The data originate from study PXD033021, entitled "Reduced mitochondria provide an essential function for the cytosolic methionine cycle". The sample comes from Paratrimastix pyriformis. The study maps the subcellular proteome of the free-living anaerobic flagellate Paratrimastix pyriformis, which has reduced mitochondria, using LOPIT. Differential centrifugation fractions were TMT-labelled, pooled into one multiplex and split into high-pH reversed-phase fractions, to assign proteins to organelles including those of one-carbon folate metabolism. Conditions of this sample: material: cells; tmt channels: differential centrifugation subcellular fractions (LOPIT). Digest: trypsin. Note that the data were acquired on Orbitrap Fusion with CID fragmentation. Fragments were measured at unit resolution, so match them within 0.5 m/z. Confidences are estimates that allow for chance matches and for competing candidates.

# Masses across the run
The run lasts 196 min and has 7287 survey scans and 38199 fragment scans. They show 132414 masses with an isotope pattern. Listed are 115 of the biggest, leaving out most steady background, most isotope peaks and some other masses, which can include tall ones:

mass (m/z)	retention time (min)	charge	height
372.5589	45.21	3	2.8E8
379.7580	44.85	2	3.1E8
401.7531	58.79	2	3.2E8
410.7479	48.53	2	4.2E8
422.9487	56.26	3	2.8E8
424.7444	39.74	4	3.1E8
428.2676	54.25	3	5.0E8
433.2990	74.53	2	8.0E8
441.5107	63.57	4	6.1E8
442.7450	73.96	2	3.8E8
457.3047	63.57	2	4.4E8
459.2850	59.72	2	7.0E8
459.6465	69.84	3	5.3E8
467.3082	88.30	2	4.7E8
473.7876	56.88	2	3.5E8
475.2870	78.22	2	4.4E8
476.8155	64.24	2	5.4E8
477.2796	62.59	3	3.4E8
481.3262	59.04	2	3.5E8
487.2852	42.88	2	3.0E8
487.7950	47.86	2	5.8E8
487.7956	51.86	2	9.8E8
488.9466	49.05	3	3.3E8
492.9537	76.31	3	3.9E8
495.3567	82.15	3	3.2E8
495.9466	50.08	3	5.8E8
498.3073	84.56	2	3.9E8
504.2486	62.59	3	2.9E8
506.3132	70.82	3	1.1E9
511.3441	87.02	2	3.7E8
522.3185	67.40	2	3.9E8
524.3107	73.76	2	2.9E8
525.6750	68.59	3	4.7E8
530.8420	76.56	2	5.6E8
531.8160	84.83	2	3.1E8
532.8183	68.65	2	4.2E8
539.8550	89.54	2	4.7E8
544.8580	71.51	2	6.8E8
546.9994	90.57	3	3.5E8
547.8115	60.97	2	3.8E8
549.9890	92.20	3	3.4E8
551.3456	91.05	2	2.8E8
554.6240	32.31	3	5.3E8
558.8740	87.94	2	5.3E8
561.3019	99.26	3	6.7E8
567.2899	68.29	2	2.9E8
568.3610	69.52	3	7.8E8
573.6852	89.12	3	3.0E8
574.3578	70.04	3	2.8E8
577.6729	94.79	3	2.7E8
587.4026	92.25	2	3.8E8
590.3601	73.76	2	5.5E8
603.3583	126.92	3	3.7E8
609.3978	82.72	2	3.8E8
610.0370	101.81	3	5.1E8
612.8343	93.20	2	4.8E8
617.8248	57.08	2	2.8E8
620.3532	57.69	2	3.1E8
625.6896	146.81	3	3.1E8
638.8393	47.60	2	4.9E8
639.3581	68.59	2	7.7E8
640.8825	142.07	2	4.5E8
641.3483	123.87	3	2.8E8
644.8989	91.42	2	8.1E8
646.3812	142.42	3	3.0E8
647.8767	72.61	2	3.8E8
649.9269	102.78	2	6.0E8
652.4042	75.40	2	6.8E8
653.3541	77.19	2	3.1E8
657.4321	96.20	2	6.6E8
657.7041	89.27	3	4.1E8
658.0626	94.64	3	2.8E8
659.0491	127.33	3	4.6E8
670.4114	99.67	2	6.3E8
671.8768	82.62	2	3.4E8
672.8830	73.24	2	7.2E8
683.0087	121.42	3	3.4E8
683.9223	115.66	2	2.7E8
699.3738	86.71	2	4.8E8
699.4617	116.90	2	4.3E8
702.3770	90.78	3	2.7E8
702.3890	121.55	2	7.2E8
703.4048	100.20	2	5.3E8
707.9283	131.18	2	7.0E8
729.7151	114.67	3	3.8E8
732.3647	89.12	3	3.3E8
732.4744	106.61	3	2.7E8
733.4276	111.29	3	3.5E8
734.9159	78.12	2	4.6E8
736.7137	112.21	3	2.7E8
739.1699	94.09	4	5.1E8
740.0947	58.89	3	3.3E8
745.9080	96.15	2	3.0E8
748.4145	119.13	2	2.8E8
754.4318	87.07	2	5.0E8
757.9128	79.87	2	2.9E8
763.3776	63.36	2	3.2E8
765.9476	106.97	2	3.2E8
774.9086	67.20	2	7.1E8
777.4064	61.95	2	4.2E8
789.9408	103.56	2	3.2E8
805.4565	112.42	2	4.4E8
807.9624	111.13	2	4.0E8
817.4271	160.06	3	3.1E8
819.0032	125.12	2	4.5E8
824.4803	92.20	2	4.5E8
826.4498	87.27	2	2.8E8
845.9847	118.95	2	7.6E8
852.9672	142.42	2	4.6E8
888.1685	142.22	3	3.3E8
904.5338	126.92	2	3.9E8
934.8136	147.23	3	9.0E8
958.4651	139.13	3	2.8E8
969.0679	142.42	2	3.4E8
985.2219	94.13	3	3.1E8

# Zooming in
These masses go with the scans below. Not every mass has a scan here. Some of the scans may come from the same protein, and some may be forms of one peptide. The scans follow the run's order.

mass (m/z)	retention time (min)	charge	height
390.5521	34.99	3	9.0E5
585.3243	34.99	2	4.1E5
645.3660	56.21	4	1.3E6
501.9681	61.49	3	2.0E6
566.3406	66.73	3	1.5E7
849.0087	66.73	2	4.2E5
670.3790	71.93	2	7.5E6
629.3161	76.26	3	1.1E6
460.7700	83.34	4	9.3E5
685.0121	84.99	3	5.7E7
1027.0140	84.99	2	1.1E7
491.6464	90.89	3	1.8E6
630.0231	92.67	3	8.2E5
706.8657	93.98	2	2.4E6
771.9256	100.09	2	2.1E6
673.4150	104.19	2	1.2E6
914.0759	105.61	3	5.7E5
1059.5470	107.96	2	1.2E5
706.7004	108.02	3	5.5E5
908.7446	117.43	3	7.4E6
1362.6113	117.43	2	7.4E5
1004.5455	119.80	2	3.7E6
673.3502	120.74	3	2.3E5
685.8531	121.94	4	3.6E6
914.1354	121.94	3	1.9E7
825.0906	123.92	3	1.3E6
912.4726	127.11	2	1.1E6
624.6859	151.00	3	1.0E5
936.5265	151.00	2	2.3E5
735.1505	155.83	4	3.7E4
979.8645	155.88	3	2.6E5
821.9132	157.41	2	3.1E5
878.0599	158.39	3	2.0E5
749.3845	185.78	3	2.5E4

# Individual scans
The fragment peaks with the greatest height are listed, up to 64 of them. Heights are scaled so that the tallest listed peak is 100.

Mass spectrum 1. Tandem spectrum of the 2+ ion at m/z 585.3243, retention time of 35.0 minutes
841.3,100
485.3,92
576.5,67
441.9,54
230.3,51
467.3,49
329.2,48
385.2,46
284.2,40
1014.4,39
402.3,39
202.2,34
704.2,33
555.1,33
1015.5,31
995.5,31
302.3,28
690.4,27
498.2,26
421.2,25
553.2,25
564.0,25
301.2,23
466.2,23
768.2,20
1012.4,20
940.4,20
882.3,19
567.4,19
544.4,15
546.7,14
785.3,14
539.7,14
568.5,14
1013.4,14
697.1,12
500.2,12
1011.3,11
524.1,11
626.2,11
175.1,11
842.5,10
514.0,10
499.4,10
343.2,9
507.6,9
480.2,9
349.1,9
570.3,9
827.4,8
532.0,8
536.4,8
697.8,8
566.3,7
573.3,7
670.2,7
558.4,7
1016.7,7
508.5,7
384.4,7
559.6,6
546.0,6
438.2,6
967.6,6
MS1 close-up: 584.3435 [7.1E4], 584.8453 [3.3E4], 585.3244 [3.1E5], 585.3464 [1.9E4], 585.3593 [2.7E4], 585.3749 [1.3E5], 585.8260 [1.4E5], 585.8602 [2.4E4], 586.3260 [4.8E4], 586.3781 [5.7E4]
Best match: [TMT6plex]-VHC[Carbamidomethyl]AANLR
Match confidence: 99%
Source protein: Ubiquitin-activating enzyme E1 1 (PAPYR_214, A0ABQ8UWM5)
Peak identities: y1 (175.1) | a1 (301.2) | b1 (329.2) | y3 (402.3) | y7++ (421.2) | a2 (438.2) | b6++ (441.9) | b2 (466.2) | y5 (544.4) | prec-H2O++ (576.5) | b3 (626.2) | b4 (697.1) | y6 (704.2) | b5 (768.2) | y7 (841.3) | b6 (882.3) | a7 (967.6) | b7 (995.5)

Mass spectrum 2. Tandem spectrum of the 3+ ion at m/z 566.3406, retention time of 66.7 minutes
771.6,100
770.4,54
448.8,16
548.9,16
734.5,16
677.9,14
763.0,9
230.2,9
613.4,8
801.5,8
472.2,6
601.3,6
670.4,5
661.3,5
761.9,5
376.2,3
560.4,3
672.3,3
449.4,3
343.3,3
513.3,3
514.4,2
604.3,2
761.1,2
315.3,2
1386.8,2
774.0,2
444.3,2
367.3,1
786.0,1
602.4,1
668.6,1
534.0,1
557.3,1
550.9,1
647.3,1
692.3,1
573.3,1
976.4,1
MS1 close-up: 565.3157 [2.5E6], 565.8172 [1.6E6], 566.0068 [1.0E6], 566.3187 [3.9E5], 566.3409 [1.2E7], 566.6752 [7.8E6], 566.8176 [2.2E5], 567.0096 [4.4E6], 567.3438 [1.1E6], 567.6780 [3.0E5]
Best match: [TMT6plex]-LEEAEYK[TMT6plex]K[TMT6plex]
Match confidence: 99%
Source protein: Ubiquitin-activating enzyme E1 1 (PAPYR_214, A0ABQ8UWM5)
Peak identities: b1 (343.3) | y1 (376.2) | y3++ (448.8) | b2 (472.2) | y4++ (513.3) | y5++ (548.9) | prec-H2O+++ (560.4) | b3 (601.3) | b3 iso1 (602.4) | y6-H2O++ (604.3) | y6++ (613.4) | b7++ (661.3) | b4 (672.3) | y7++ (677.9) | b5 (801.5)

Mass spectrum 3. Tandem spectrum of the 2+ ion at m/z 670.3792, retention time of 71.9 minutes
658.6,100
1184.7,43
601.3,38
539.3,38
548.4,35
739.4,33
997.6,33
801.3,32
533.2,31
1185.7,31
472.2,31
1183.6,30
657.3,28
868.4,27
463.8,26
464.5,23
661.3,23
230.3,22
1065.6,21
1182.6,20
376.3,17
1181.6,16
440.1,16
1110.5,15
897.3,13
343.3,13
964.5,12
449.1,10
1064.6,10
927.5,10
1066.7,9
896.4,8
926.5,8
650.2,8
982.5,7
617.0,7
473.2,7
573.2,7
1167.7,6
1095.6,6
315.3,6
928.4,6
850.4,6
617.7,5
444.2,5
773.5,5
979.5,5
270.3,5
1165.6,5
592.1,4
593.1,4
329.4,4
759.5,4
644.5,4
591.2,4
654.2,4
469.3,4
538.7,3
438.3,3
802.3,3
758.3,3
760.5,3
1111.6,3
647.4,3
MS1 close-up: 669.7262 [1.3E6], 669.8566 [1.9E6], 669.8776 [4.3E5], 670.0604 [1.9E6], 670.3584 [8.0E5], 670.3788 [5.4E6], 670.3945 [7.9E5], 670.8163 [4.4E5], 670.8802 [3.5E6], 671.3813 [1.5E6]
Against scan 2, this peptide measures about 357.26 Da lighter. Shared peaks include scan 2's b1, b2, b3, b5 and y1.
Best match: [TMT6plex]-LEEAEYK[TMT6plex]
Match confidence: 70%
Source protein: Ubiquitin-activating enzyme E1 1 (PAPYR_214, A0ABQ8UWM5), if the peptide is right
Peak identities: a1 (315.3) | b1 (343.3) | y1 (376.3) | a2 (444.2) | b2 (472.2) | b2 iso1 (473.2) | y2 (539.3) | a3 (573.2) | b3 (601.3) | b4-H2O (654.2) | prec-H2O++ (661.3) | y4 (739.4) | a5 (773.5) | b5 (801.3) | b5 iso1 (802.3) | y5-H2O (850.4) | y5 (868.4) | b6 (964.5) | y6-H2O (979.5) | y6 (997.6)

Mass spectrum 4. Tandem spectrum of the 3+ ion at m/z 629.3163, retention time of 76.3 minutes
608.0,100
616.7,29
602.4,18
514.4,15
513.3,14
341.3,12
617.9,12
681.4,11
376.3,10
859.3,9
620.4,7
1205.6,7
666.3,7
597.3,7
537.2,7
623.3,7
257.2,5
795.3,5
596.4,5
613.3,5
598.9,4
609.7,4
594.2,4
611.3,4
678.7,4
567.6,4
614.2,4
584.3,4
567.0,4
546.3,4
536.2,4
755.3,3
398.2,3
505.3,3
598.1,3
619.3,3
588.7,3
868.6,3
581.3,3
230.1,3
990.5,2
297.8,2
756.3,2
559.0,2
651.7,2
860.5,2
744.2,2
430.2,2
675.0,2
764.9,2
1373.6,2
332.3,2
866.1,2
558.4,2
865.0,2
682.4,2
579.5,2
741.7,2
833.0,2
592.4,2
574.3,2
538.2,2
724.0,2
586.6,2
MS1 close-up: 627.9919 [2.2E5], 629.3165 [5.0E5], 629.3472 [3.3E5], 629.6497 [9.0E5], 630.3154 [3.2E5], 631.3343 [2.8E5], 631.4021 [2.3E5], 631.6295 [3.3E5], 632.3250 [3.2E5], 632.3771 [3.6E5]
Best match: [TMT6plex]-GM[Oxidation]FYDMTNPAHK[TMT6plex]
Match confidence: 99%
Source protein: Ubiquitin-activating enzyme E1 1 (PAPYR_214, A0ABQ8UWM5)
Peak identities: y2++ (257.2) | y4++ (341.3) | y1 (376.3) | y5++ (398.2) | y2 (513.3) | y7++ (514.4) | b7-H2O++ (537.2) | b7++ (546.3) | b3 (581.3) | y3 (584.3) | b9++ (651.7) | y4 (681.4) | y4 iso1 (682.4) | b4 (744.2) | y5 (795.3) | b5 (859.3) | b6 (990.5) | b8 (1205.6) | b10 (1373.6)

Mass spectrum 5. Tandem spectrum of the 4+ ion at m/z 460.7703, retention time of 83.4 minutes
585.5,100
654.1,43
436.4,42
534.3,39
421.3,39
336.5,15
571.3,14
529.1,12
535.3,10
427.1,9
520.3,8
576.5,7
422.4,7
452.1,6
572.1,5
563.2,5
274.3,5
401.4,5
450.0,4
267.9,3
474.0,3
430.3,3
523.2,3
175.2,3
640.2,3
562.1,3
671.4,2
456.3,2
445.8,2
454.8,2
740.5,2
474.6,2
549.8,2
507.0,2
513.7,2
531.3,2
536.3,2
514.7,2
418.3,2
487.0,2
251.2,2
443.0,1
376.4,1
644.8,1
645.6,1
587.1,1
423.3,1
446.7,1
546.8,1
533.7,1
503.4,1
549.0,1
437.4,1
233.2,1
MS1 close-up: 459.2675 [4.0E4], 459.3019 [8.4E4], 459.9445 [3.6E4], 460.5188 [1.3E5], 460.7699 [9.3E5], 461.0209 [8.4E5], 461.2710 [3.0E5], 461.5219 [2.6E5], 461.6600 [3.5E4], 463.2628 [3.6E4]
Best match: [TMT6plex]-MGLNRPGTLHLFVR
Match confidence: 99%
Source protein: Ubiquitin-activating enzyme E1 1 (PAPYR_214, A0ABQ8UWM5)
Peak identities: y1 (175.2) | y4++ (267.9) | y2 (274.3) | y5++ (336.5) | y3 (421.3) | y3 iso1 (422.4) | b10+++ (436.4) | b6++ (450.0) | b8++ (529.1) | y4 (534.3) | y4 iso1 (535.3) | b9++ (585.5) | b10++ (654.1) | y5 (671.4)

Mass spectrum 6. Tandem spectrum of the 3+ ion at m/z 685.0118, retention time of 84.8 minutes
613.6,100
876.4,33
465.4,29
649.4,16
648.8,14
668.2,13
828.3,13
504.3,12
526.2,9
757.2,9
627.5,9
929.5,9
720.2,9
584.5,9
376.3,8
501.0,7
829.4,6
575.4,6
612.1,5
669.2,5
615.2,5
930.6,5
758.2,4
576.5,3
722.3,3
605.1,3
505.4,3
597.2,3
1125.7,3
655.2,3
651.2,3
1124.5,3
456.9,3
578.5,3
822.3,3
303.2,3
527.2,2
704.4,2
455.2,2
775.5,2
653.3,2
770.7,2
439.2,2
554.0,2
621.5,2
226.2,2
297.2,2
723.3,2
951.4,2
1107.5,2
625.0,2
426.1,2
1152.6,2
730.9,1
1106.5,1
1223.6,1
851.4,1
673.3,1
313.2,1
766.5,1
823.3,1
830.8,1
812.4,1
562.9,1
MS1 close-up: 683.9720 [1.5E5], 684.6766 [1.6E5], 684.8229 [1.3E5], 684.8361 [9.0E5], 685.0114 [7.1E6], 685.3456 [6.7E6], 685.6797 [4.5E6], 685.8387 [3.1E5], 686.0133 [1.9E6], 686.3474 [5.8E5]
Best match: [Acetyl]-MEPNTAAAPQAPQEAQK[TMT6plex]
Match confidence: 99%
Source protein: Reticulon domain-containing protein (PAPYR_5710, A0ABQ8UGZ4)
Peak identities: b2 (303.2) | y1 (376.3) | y6++ (465.4) | y7++ (501.0) | y2 (504.3) | y2 iso1 (505.4) | y3 (575.4) | b5-H2O (597.2) | y9++ (613.6) | b5 (615.2) | y10++ (648.8) | b6-H2O (668.2) | y4 (704.4) | y12++ (720.2) | b7 (757.2) | b7 iso1 (758.2) | b15++ (775.5) | b8 (828.3) | b8 iso1 (829.4) | y15++ (876.4) | y6 (929.5) | y6 iso1 (930.6) | b11 (1124.5)

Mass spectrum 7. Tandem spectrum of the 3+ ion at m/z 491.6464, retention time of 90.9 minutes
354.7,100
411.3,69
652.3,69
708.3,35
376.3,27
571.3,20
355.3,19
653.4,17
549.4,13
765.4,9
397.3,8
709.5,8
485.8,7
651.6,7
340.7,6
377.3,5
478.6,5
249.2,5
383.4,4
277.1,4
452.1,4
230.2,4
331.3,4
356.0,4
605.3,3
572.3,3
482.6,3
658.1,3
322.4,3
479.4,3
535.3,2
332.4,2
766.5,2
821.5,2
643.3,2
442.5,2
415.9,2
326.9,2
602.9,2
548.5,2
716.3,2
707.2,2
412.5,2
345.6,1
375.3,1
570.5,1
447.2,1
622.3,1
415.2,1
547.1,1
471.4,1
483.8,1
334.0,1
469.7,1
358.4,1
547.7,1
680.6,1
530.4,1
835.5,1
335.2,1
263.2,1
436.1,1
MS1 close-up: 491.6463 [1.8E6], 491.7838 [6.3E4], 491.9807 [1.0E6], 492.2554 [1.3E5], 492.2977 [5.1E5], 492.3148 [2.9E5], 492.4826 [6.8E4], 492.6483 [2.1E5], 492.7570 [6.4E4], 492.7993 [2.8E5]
Best match: [TMT6plex]-VLEHIYLK[TMT6plex]
Match confidence: 99%
Source protein: Multidrug resistance-associated protein (PAPYR_3321, A0ABQ8UMA8)
Peak identities: b4++ (354.7) | y1 (376.3) | y1 iso1 (377.3) | y4++ (383.4) | b5++ (411.3) | b7++ (549.4) | b3 (571.3) | b3 iso1 (572.3) | y3 (652.3) | y3 iso1 (653.4) | b4 (708.3) | b4 iso1 (709.5) | y4 (765.4) | y4 iso1 (766.5) | b5 (821.5)

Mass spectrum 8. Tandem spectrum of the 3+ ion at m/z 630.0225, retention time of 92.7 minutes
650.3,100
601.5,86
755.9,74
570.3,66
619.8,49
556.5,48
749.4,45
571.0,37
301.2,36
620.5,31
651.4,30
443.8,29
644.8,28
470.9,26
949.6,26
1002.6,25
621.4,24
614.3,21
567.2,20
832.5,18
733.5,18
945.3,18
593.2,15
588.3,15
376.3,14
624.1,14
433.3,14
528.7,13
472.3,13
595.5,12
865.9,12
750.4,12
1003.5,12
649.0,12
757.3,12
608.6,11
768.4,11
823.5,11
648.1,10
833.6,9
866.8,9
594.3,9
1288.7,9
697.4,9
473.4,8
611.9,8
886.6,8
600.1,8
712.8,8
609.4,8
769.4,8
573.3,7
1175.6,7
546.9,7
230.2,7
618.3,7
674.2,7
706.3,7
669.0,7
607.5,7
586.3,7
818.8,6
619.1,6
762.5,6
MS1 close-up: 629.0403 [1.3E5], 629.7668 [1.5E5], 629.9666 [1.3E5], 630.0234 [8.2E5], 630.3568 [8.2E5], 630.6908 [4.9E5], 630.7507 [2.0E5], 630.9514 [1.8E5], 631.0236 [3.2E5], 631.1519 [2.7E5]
Best match: [TMT6plex]-GTLTMVIGHVGC[Carbamidomethyl]GK[TMT6plex]
Match confidence: 99%
Source protein: Multidrug resistance-associated protein (PAPYR_3321, A0ABQ8UMA8)
Peak identities: y1 (376.3) | y2 (433.3) | y6++ (443.8) | y7++ (472.3) | y8++ or y13-H2O+++ (528.7) | b9++ (570.3) | y3 (593.2) | b10++ (619.8) | prec-H2O+++ (624.1) | y4 (650.3) | y4 iso1 (651.4) | b5 (733.5) | y5 (749.4) | y5 iso1 (750.4) | b13++ (757.3) | b6 (832.5) | b6 iso1 (833.6) | y6 (886.6) | b8 (1002.6) | b8 iso1 (1003.5)

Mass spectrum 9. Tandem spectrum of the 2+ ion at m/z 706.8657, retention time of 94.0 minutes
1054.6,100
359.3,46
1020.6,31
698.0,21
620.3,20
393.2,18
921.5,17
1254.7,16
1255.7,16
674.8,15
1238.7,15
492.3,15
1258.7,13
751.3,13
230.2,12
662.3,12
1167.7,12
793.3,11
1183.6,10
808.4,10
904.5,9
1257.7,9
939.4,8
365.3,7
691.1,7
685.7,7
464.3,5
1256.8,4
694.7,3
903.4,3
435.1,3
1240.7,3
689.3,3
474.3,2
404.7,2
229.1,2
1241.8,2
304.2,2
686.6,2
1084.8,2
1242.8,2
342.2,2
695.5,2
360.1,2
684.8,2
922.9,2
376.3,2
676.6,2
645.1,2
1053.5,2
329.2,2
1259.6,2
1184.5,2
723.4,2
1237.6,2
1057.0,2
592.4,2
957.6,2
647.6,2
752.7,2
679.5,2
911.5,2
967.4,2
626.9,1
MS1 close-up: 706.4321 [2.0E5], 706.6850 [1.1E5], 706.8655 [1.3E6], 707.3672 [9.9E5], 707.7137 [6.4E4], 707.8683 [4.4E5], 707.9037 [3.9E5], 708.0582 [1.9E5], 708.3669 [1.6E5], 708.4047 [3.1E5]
Best match: [TMT6plex]-YVQMGMDIAR
Match confidence: 99%
Source protein: Reticulon domain-containing protein (PAPYR_5710, A0ABQ8UGZ4)
Peak identities: y2-NH3 (229.1) | y3-NH3 (342.2) | y3 (359.3) | y3 iso1 (360.1) | a1 (365.3) | b1 (393.2) | a2 (464.3) | b2 (492.3) | b3 (620.3) | y6 (662.3) | prec-H2O++ (698.0) | b4 (751.3) | y7 (793.3) | b5 (808.4) | y8-H2O (903.4) | y8-NH3 (904.5) | y8 (921.5) | b6 (939.4) | y9 (1020.6) | b7 (1054.6) | b8 (1167.7) | b9 (1238.7)

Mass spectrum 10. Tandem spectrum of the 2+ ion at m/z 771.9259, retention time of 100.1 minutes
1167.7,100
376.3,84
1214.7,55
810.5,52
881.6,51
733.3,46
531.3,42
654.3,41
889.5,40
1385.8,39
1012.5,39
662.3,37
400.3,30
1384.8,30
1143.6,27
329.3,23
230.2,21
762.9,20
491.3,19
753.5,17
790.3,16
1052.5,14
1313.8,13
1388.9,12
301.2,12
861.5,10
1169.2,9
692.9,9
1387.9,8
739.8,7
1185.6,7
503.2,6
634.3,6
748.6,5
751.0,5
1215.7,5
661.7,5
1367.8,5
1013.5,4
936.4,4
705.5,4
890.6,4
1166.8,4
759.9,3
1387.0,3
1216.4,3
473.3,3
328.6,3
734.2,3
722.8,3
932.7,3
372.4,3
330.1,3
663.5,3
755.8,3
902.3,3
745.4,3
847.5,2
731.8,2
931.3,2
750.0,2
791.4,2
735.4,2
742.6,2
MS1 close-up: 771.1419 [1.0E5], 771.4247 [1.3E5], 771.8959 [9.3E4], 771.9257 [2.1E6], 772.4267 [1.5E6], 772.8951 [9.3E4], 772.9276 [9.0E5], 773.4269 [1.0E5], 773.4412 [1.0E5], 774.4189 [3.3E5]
Best match: [TMT6plex]-VAMMAGVYDK[TMT6plex]
Match confidence: 99%
Source protein: Multidrug resistance-associated protein (PAPYR_3321, A0ABQ8UMA8)
Peak identities: a1 (301.2) | b1 (329.3) | a2 (372.4) | y1 (376.3) | b2 (400.3) | y2-H2O (473.3) | y2 (491.3) | a3 (503.2) | b3 (531.3) | a4 (634.3) | y3 (654.3) | b4 (662.3) | b4 iso1 (663.5) | a5 (705.5) | b5 (733.3) | b5 iso1 (734.2) | y4 (753.5) | prec-H2O++ (762.9) | b6 (790.3) | b6 iso1 (791.4) | y5 (810.5) | a7 (861.5) | y6 (881.6) | b7 (889.5) | b7 iso1 (890.6) | y7 (1012.5) | y7 iso1 (1013.5) | b8 (1052.5) | y8 (1143.6) | b9 (1167.7) | y9 (1214.7) | y9 iso1 (1215.7)

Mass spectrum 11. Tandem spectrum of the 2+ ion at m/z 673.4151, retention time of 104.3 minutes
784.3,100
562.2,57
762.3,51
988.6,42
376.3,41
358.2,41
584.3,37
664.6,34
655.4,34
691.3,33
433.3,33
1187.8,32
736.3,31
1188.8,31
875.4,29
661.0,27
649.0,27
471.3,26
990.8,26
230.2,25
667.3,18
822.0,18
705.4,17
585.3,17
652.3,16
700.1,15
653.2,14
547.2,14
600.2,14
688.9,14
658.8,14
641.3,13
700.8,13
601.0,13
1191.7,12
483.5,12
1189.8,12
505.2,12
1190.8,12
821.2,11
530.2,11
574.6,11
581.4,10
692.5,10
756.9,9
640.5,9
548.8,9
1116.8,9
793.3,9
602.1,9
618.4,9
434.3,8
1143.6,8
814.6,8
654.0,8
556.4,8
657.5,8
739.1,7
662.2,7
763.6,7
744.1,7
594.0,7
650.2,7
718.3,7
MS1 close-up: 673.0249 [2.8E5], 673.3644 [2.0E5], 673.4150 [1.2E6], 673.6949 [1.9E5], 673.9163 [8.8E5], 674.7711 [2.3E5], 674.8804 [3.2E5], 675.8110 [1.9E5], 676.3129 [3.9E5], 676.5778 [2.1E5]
Best match: [TMT6plex]-QLLAEWK[TMT6plex]
Match confidence: 99%
Source protein: Multidrug resistance-associated protein (PAPYR_3321, A0ABQ8UMA8)
Peak identities: b1 (358.2) | y1 (376.3) | b2 (471.3) | a3 (556.4) | y2 (562.2) | b3 (584.3) | b3 iso1 (585.3) | b4 (655.4) | prec-H2O++ (664.6) | y3 (691.3) | y3 iso1 (692.5) | y4 (762.3) | b5 (784.3) | y5 (875.4) | y6 (988.6)

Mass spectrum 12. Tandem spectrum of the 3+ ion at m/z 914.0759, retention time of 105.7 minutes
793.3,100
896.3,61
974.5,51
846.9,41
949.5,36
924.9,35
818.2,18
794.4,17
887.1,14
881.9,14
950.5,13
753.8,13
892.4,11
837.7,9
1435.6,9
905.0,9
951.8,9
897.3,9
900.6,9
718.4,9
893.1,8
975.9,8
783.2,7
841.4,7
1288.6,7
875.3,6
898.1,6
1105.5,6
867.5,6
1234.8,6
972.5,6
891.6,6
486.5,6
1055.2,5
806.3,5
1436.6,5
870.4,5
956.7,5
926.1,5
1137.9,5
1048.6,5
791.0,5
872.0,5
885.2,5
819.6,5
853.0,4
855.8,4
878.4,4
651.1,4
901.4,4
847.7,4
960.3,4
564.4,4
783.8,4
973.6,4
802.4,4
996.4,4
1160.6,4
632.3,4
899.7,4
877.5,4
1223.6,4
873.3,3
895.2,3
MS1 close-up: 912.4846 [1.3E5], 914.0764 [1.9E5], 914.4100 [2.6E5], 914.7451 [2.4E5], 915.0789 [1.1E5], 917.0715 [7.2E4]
Best match: [TMT6plex]-TEC[Carbamidomethyl]YSDSTDFAEGVGVPM[Oxidation]C[Carbamidomethyl]TIR
Match confidence: 99%
Source protein: Ubiquitin-activating enzyme E1 1 (PAPYR_214, A0ABQ8UWM5)
Peak identities: b11++ (753.8) | y6 (793.3) | y6 iso1 (794.4) | b12++ (818.2) | b13-H2O++ (837.7) | b13++ (846.9) | b5 (870.4) | y16++ (878.4) | y7 (892.4) | b14++ (896.3) | b15++ (924.9) | y8 (949.5) | y8 iso1 (950.5) | b16++ (974.5) | y9 (1048.6) | y10 (1105.5) | b10 (1435.6) | b10 iso1 (1436.6)

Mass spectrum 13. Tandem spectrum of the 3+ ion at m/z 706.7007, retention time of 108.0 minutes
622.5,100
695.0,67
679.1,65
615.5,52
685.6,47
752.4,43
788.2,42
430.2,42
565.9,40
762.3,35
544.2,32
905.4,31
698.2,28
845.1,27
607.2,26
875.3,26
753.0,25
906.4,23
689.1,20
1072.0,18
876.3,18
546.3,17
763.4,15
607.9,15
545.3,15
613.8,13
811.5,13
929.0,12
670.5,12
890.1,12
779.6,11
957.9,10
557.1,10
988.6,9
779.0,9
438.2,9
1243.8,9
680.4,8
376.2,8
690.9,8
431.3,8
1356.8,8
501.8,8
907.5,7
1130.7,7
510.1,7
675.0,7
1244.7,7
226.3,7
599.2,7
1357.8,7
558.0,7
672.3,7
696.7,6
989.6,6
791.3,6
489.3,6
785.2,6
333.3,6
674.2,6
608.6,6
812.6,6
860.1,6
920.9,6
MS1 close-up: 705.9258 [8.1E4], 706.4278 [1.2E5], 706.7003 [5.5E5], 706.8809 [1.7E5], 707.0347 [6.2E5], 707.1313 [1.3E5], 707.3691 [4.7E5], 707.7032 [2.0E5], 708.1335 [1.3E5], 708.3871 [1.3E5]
Best match: [TMT6plex]-VAEFDNPQLLM[Oxidation]ANPASR
Match confidence: 99%
Source protein: Multidrug resistance-associated protein (PAPYR_3321, A0ABQ8UMA8)
Peak identities: y3 (333.3) | y4 (430.2) | y4 iso1 (431.3) | y8++ (438.2) | y5 (544.2) | y5 iso1 (545.3) | b8++ (565.9) | y11++ (607.2) | b9++ (622.5) | b10++ (679.1) | b11++ (752.4) | y7 (762.3) | b12-H2O++ (779.0) | b12++ (788.2) | b5 (791.3) | b13++ (845.1) | y15++ (860.1) | y8 (875.3) | y8 iso1 (876.3) | b6 (905.4) | b6 iso1 (906.4) | b15++ (929.0) | y9 (988.6) | y9 iso1 (989.6) | b8 (1130.7) | b10 (1356.8) | b10 iso1 (1357.8)

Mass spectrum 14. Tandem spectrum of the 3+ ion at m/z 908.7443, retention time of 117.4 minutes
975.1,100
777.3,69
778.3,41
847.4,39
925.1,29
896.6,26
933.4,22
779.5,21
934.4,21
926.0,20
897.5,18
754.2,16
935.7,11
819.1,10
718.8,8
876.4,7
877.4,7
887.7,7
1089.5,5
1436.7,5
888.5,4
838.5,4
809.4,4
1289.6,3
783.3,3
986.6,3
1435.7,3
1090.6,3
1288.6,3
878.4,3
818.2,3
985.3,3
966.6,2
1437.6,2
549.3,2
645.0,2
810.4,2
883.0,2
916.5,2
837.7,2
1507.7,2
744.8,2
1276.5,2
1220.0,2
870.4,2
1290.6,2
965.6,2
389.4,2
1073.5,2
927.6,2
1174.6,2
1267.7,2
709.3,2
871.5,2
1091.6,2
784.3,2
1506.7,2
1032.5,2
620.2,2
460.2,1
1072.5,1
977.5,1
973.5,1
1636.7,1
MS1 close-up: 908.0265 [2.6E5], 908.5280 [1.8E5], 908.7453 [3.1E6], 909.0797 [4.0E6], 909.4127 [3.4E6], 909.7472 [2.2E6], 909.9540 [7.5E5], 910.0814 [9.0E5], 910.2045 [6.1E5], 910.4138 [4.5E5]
Compared with scan 12, the neutral mass is about 15.99 Da lighter. Recurring here: scan 12's b5, b10, b11++, b14++ and b15++. Shifted by that mass: scan 12's y6 to 777.3, y7 to 876.4, y8 to 933.4, y9 to 1032.5, y10 to 1089.5.
Best match: [TMT6plex]-TEC[Carbamidomethyl]YSDSTDFAEGVGVPMC[Carbamidomethyl]TIR
Match confidence: 99%
Source protein: Ubiquitin-activating enzyme E1 1 (PAPYR_214, A0ABQ8UWM5)
Peak identities: b2 (460.2) | y4 (549.3) | b3 (620.2) | y13++ (718.8) | b11-H2O++ (744.8) | b11++ (754.2) | y6 (777.3) | y6 iso1 (778.3) | b4 (783.3) | b4 iso1 (784.3) | b12-H2O++ (809.4) | b13-H2O++ (837.7) | b5 (870.4) | y7 (876.4) | b14++ (896.6) | b15++ (925.1) | y8 (933.4) | b6 (985.3) | y9 (1032.5) | b7 (1072.5) | y10 (1089.5) | y10 iso1 (1090.6) | b9 (1288.6) | y12 (1289.6) | y12 iso1 (1290.6) | b10 (1435.7) | y13 (1436.7) | y13 iso1 (1437.6) | b11 (1506.7)

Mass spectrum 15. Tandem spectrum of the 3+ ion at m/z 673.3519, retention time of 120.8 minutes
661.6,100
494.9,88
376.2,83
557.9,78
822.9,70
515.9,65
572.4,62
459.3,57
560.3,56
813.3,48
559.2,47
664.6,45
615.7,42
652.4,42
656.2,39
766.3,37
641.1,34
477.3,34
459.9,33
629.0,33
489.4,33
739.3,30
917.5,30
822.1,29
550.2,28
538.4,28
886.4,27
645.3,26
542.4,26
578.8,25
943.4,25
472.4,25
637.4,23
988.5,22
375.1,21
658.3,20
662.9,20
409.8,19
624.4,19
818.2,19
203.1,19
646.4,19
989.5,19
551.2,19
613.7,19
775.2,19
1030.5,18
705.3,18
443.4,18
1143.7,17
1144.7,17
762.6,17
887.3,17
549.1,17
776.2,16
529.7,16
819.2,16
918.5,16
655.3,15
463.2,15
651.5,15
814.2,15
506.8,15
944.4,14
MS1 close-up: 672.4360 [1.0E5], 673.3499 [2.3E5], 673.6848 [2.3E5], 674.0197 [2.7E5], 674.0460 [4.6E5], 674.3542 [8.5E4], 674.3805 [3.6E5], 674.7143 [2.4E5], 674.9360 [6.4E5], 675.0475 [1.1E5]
Best match: [TMT6plex]-GSMAELVASGFDM[Oxidation]TK[TMT6plex]
Match confidence: 99%
Source protein: Multidrug resistance-associated protein (PAPYR_3321, A0ABQ8UMA8)
Peak identities: y1 (376.2) | b7++ (459.3) | y6++ (472.4) | y2 (477.3) | b8++ (494.9) | y7++ (515.9) | b9++ (538.4) | b10-H2O++ (557.9) | y3 (624.4) | b5 (705.3) | y4 (739.3) | b13-H2O++ (762.6) | b14++ (822.1) | y13++ (822.9) | y5 (886.4) | y5 iso1 (887.3) | b7 (917.5) | b7 iso1 (918.5) | y6 (943.4) | y6 iso1 (944.4) | b8 (988.5) | y7 (1030.5)

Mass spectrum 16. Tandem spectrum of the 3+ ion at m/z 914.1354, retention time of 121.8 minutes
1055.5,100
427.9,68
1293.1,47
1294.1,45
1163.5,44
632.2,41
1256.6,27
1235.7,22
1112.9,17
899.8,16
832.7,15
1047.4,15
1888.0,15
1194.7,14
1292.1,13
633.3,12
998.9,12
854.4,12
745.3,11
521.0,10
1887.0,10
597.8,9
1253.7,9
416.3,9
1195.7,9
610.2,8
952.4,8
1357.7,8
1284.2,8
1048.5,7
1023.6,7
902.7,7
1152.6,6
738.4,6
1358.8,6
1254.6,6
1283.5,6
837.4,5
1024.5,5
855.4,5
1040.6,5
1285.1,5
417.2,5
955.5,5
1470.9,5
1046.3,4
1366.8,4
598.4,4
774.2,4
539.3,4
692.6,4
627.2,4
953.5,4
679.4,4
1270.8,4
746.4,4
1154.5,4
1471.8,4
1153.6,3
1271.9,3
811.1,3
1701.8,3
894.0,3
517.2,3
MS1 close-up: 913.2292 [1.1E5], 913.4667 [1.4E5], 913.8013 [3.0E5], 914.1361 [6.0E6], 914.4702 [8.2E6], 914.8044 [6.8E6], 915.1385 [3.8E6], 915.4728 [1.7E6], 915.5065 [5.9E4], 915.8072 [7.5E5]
Best match: [TMT6plex]-WTDLSSQFYLTEADVQAQRPR
Match confidence: 99%
Source protein: Ubiquitin-activating enzyme E1 1 (PAPYR_214, A0ABQ8UWM5)
Peak identities: b1 (416.3) | y7++ (427.9) | b2 (517.2) | y9++ (521.0) | y4-NH3 (539.3) | b8++ (597.8) | y5-NH3 (610.2) | b3 (632.2) | b3 iso1 (633.3) | y12++ (692.6) | y6-NH3 (738.4) | b4 (745.3) | b4 iso1 (746.4) | y13++ (774.2) | y7-NH3 (837.4) | y7 (854.4) | y7 iso1 (855.4) | y8-NH3 (952.4) | y8-NH3 iso1 (953.5) | y17++ (998.9) | y9-NH3 (1023.6) | y9-NH3 iso1 (1024.5) | y9 (1040.6) | b7 (1047.4) | y18++ (1055.5) | y19++ (1112.9) | y10-NH3 (1152.6) | y10-NH3 iso1 (1153.6) | y20++ (1163.5) | b8 (1194.7) | b8 iso1 (1195.7) | y11-NH3 (1253.7) | y11-NH3 iso1 (1254.6) | y11 (1270.8) | y11 iso1 (1271.9) | b20++ (1283.5) | b9 (1357.7) | b9 iso1 (1358.8) | b10 (1470.9) | b10 iso1 (1471.8) | b14 (1887.0)

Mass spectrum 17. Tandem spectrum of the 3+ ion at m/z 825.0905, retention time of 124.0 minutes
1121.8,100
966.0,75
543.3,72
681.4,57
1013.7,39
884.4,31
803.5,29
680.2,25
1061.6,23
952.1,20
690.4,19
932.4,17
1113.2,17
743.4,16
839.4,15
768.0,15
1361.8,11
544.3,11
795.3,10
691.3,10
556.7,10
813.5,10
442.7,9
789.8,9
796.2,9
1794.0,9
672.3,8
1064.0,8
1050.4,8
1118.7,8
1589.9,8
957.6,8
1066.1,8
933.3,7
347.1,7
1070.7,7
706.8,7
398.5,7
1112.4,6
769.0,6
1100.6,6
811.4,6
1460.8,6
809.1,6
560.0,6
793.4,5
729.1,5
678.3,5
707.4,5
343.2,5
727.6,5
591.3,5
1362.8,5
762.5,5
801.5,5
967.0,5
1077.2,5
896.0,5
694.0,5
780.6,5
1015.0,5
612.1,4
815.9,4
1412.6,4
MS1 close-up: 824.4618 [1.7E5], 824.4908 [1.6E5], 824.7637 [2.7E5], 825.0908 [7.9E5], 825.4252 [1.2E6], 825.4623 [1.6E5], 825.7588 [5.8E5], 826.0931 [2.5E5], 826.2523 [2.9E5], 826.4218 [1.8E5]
Best match: [TMT6plex]-ITFVLEEGNEVEGFHPVDGR
Match confidence: 99%
Source protein: Ubiquitin-activating enzyme E1 1 (PAPYR_214, A0ABQ8UWM5)
Peak identities: b1 (343.2) | y3 (347.1) | y8++ (442.7) | y5 (543.3) | y5 iso1 (544.3) | y10++ (556.7) | b3 (591.3) | b10-H2O++ or b4-H2O (672.3) | y12++ (678.3) | y6 (680.2) | b10++ (681.4) | b4 (690.4) | b4 iso1 (691.3) | y13++ (706.8) | b12++ (795.3) | b5 (803.5) | y8 (884.4) | b6 (932.4) | b6 iso1 (933.3) | b15++ (966.0) | b7 (1061.6) | b17++ (1064.0) | y19++ (1066.1) | b8-H2O (1100.6) | b8 (1118.7) | b18++ (1121.8) | b10 (1361.8) | b10 iso1 (1362.8) | y13 (1412.6) | b11 (1460.8) | b12 (1589.9) | b14 (1794.0)

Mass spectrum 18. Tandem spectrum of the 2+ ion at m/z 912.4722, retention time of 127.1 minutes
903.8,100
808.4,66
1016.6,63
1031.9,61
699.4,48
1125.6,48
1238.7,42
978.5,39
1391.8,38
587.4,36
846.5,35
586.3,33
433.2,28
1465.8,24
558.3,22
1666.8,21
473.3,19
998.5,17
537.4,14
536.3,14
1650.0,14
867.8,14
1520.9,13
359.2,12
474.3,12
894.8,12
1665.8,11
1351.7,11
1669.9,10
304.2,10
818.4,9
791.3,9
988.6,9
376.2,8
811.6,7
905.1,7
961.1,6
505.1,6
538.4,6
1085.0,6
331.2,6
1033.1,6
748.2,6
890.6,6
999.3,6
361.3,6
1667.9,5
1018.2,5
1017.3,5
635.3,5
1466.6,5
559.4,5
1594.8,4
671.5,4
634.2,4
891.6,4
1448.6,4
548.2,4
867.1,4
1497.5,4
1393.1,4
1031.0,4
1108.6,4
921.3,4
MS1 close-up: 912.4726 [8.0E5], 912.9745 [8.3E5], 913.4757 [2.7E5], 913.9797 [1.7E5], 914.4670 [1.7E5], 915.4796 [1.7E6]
Best match: [TMT6plex]-ENILFGLPYDEER
Match confidence: 99%
Source protein: a variant or close relative of Multidrug resistance-associated protein (PAPYR_3321, A0ABQ8UMA8)
Peak identities: y2 (304.2) | a1 (331.2) | b1 (359.2) | y3 (433.2) | b2 (473.3) | y4 (548.2) | a3 (558.3) | b3 (586.3) | a4 (671.5) | b4 (699.4) | y6-NH3 (791.3) | y6 (808.4) | a5 (818.4) | b5 (846.5) | prec-H2O++ (903.8) | y8 (978.5) | a7 (988.6) | b7-H2O (998.5) | b7 (1016.6) | y9-NH3 (1108.6) | y9 (1125.6) | y10 (1238.7) | y11 (1351.7) | b10 (1391.8) | y12-NH3 (1448.6) | y12 (1465.8) | y12 iso1 (1466.6) | b11 (1520.9) | b12 (1650.0)

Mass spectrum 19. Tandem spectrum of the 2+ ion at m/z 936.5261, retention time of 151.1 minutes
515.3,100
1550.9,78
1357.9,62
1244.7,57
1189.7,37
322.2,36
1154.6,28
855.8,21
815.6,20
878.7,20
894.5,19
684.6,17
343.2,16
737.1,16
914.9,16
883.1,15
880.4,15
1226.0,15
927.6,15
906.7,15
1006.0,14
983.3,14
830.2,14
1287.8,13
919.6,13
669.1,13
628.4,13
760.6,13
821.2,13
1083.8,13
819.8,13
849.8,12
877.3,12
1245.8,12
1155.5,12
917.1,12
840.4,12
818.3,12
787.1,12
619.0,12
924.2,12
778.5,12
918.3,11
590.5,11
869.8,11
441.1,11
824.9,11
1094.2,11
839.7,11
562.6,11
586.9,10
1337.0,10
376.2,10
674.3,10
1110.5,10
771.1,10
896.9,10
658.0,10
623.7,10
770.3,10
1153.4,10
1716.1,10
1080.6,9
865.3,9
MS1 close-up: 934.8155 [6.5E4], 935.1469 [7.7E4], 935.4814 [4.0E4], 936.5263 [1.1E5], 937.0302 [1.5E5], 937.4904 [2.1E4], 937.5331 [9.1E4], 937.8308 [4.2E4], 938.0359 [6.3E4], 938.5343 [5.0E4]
Best match: [TMT6plex]-LGDLPQQLLEVDFR
Match confidence: 99%
Source protein: Ubiquitin-activating enzyme E1 1 (PAPYR_214, A0ABQ8UWM5)
Peak identities: y2 (322.2) | b1 (343.2) | b3 (515.3) | b4 (628.4) | y12++ (737.1) | y6 (778.5) | prec-H2O++ (927.6) | b9-H2O (1189.7) | y10 (1244.7) | y10 iso1 (1245.8) | y11 (1357.9) | b12 (1550.9)

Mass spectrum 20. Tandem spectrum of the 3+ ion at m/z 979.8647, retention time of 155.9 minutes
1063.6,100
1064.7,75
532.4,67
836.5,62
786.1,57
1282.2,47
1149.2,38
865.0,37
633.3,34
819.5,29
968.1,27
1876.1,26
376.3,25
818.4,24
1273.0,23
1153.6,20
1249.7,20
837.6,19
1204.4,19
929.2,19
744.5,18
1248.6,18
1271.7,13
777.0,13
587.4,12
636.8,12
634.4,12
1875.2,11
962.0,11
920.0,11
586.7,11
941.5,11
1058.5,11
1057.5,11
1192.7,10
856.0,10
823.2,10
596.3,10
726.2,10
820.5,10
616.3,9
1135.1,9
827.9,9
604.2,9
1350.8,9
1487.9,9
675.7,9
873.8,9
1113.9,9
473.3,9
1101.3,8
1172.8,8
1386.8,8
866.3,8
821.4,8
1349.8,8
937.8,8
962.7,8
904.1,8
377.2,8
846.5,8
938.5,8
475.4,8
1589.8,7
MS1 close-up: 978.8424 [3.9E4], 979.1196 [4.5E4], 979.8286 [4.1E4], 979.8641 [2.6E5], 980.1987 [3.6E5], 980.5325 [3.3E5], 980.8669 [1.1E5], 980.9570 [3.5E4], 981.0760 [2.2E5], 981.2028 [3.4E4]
Best match: [TMT6plex]-LLTNFPADAVDTTTGQPFWTGVK[TMT6plex]
Match confidence: 99%
Source protein: Ubiquitin-activating enzyme E1 1 (PAPYR_214, A0ABQ8UWM5)
Peak identities: y1 (376.3) | y1 iso1 (377.2) | y2 (475.4) | y3 (532.4) | y8++ (596.3) | y4 (633.3) | y4 iso1 (634.4) | y11++ (726.2) | b12++ (744.5) | b13-H2O++ (786.1) | b5 (818.4) | y5 (819.5) | y5 iso1 (820.5) | b14-H2O++ (836.5) | b15-H2O++ (865.0) | y7 (1063.6) | y7 iso1 (1064.7) | b19++ (1153.6) | y9 (1248.6) | b10 (1271.7) | b22++ (1282.2) | y10 (1349.8) | b11 (1386.8) | b12 (1487.9)

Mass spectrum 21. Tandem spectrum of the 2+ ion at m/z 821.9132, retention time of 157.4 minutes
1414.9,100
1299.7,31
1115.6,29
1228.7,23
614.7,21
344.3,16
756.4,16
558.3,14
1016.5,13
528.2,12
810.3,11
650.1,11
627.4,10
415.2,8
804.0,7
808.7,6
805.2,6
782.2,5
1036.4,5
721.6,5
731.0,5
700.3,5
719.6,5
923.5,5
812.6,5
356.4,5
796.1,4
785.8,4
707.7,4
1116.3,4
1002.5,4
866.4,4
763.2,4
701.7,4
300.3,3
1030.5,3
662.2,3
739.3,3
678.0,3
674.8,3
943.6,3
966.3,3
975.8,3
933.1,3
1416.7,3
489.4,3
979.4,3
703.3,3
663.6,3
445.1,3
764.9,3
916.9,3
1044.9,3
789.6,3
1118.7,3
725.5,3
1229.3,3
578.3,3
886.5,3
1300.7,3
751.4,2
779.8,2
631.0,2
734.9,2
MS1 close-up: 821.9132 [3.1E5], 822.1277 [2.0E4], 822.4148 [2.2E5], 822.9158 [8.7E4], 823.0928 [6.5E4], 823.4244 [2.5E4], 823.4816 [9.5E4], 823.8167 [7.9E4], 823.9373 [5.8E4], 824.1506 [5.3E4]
Best match: [TMT6plex]-YC[Carbamidomethyl]FGC[Carbamidomethyl]VVIADPL
Match confidence: 99%
Source protein: Ubiquitin-activating enzyme E1 1 (PAPYR_214, A0ABQ8UWM5)
Peak identities: y3 (344.3) | y4 (415.2) | y5 (528.2) | y6 (627.4) | b3 (700.3) | b4-H2O (739.3) | y8 (886.5) | y9 (943.6) | b6 (1016.5) | b7 (1115.6) | b8 (1228.7) | b9 (1299.7) | b9 iso1 (1300.7) | b10 (1414.9)

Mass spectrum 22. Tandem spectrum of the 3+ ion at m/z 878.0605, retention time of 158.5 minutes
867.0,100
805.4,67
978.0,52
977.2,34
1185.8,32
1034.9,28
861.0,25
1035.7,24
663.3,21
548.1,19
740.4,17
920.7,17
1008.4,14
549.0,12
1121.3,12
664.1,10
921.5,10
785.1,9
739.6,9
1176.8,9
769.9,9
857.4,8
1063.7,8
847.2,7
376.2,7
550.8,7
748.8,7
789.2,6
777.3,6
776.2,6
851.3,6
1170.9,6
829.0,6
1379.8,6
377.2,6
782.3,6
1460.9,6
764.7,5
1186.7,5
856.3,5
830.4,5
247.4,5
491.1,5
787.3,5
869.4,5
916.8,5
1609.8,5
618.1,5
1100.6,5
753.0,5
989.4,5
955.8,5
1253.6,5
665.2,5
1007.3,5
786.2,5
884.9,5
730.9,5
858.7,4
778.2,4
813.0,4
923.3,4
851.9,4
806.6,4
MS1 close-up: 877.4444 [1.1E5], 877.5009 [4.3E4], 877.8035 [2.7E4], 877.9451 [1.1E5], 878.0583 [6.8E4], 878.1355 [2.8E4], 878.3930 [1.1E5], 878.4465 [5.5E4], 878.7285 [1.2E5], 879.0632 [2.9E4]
Best match: no reliable match

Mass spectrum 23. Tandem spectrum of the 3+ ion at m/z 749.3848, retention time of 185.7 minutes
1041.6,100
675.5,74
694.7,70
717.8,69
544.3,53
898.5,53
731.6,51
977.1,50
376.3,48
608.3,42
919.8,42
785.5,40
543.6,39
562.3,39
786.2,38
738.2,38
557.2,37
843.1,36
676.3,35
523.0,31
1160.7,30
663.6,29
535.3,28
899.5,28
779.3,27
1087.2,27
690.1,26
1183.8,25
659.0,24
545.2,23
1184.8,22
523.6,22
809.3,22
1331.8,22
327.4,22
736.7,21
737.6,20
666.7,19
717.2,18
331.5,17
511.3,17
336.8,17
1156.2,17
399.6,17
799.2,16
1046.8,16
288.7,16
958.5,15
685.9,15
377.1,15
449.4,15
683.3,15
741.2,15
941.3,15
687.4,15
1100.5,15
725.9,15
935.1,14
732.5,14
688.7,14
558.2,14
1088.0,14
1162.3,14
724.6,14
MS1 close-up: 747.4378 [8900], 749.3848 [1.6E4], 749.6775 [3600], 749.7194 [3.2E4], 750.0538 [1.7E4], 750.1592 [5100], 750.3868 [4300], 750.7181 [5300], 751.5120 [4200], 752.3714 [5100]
Best match: [TMT6plex]-MPVPMIFDPTNVLHMQF
Match confidence: 90%
Source protein: Ubiquitin-activating enzyme E1 1 (PAPYR_214, A0ABQ8UWM5)
Peak identities: y9++ (543.6) | y4 (562.3) | y5 (675.5) | y5 iso1 (676.3) | y12++ (731.6) | b5 (785.5) | b13++ (843.1) | b6 (898.5) | b6 iso1 (899.5) | b15++ (977.1) | b8 (1160.7)

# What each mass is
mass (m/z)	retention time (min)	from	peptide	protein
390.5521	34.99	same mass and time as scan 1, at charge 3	[TMT6plex]-VHC[Carbamidomethyl]AANLR	Ubiquitin-activating enzyme E1 1 (A0ABQ8UWM5)
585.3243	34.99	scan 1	[TMT6plex]-VHC[Carbamidomethyl]AANLR	Ubiquitin-activating enzyme E1 1 (A0ABQ8UWM5)
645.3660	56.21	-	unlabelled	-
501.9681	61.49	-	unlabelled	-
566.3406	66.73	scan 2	[TMT6plex]-LEEAEYK[TMT6plex]K[TMT6plex]	Ubiquitin-activating enzyme E1 1 (A0ABQ8UWM5)
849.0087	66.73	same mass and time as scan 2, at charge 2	[TMT6plex]-LEEAEYK[TMT6plex]K[TMT6plex]	Ubiquitin-activating enzyme E1 1 (A0ABQ8UWM5)
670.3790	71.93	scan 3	[TMT6plex]-LEEAEYK[TMT6plex] (uncertain)	Ubiquitin-activating enzyme E1 1 (A0ABQ8UWM5), if the peptide is right
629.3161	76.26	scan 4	[TMT6plex]-GM[Oxidation]FYDMTNPAHK[TMT6plex]	Ubiquitin-activating enzyme E1 1 (A0ABQ8UWM5)
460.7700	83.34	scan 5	[TMT6plex]-MGLNRPGTLHLFVR	Ubiquitin-activating enzyme E1 1 (A0ABQ8UWM5)
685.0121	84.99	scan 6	[Acetyl]-MEPNTAAAPQAPQEAQK[TMT6plex]	Reticulon domain-containing protein (A0ABQ8UGZ4)
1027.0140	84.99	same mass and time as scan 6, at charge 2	[Acetyl]-MEPNTAAAPQAPQEAQK[TMT6plex]	Reticulon domain-containing protein (A0ABQ8UGZ4)
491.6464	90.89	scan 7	[TMT6plex]-VLEHIYLK[TMT6plex]	Multidrug resistance-associated protein (A0ABQ8UMA8)
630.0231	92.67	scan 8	[TMT6plex]-GTLTMVIGHVGC[Carbamidomethyl]GK[TMT6plex]	Multidrug resistance-associated protein (A0ABQ8UMA8)
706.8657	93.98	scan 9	[TMT6plex]-YVQMGMDIAR	Reticulon domain-containing protein (A0ABQ8UGZ4)
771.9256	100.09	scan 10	[TMT6plex]-VAMMAGVYDK[TMT6plex]	Multidrug resistance-associated protein (A0ABQ8UMA8)
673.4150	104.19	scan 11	[TMT6plex]-QLLAEWK[TMT6plex]	Multidrug resistance-associated protein (A0ABQ8UMA8)
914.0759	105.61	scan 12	[TMT6plex]-TEC[Carbamidomethyl]YSDSTDFAEGVGVPM[Oxidation]C[Carbamidomethyl]TIR	Ubiquitin-activating enzyme E1 1 (A0ABQ8UWM5)
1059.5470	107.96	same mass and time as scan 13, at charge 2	[TMT6plex]-VAEFDNPQLLM[Oxidation]ANPASR	Multidrug resistance-associated protein (A0ABQ8UMA8)
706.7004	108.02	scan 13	[TMT6plex]-VAEFDNPQLLM[Oxidation]ANPASR	Multidrug resistance-associated protein (A0ABQ8UMA8)
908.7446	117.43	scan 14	[TMT6plex]-TEC[Carbamidomethyl]YSDSTDFAEGVGVPMC[Carbamidomethyl]TIR	Ubiquitin-activating enzyme E1 1 (A0ABQ8UWM5)
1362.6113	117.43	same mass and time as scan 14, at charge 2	[TMT6plex]-TEC[Carbamidomethyl]YSDSTDFAEGVGVPMC[Carbamidomethyl]TIR	Ubiquitin-activating enzyme E1 1 (A0ABQ8UWM5)
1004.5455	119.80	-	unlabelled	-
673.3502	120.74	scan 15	[TMT6plex]-GSMAELVASGFDM[Oxidation]TK[TMT6plex]	Multidrug resistance-associated protein (A0ABQ8UMA8)
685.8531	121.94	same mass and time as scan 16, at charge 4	[TMT6plex]-WTDLSSQFYLTEADVQAQRPR	Ubiquitin-activating enzyme E1 1 (A0ABQ8UWM5)
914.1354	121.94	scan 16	[TMT6plex]-WTDLSSQFYLTEADVQAQRPR	Ubiquitin-activating enzyme E1 1 (A0ABQ8UWM5)
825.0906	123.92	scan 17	[TMT6plex]-ITFVLEEGNEVEGFHPVDGR	Ubiquitin-activating enzyme E1 1 (A0ABQ8UWM5)
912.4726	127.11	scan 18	[TMT6plex]-ENILFGLPYDEER	a variant or close relative of Multidrug resistance-associated protein (A0ABQ8UMA8)
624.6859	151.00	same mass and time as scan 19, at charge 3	[TMT6plex]-LGDLPQQLLEVDFR	Ubiquitin-activating enzyme E1 1 (A0ABQ8UWM5)
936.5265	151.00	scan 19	[TMT6plex]-LGDLPQQLLEVDFR	Ubiquitin-activating enzyme E1 1 (A0ABQ8UWM5)
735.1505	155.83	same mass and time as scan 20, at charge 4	[TMT6plex]-LLTNFPADAVDTTTGQPFWTGVK[TMT6plex]	Ubiquitin-activating enzyme E1 1 (A0ABQ8UWM5)
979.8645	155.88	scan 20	[TMT6plex]-LLTNFPADAVDTTTGQPFWTGVK[TMT6plex]	Ubiquitin-activating enzyme E1 1 (A0ABQ8UWM5)
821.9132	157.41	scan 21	[TMT6plex]-YC[Carbamidomethyl]FGC[Carbamidomethyl]VVIADPL	Ubiquitin-activating enzyme E1 1 (A0ABQ8UWM5)
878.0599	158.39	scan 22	unlabelled	-
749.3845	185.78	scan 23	[TMT6plex]-MPVPMIFDPTNVLHMQF	Ubiquitin-activating enzyme E1 1 (A0ABQ8UWM5)

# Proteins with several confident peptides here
- Scans 1, 2, 4, 5, 12, 14, 16, 17, 19, 20, 21 and 23: 11 peptides of Ubiquitin-activating enzyme E1 1 (PAPYR_214, A0ABQ8UWM5). These scans cover residues 74-94, 126-137, 249-268, 307-320, 322-335, 632-653, 749-771, 773-797, 994-1001 and 1054-1065 of its 1119 residues. Scan 3 may belong here too.
- Scans 6 and 9: 2 peptides of Reticulon domain-containing protein (PAPYR_5710, A0ABQ8UGZ4). These scans cover residues 1-17 and 203-212 of its 236 residues.
- Scans 7, 8, 10, 11, 13, 15 and 18: 7 peptides of Multidrug resistance-associated protein (PAPYR_3321, A0ABQ8UMA8) or of its close relatives.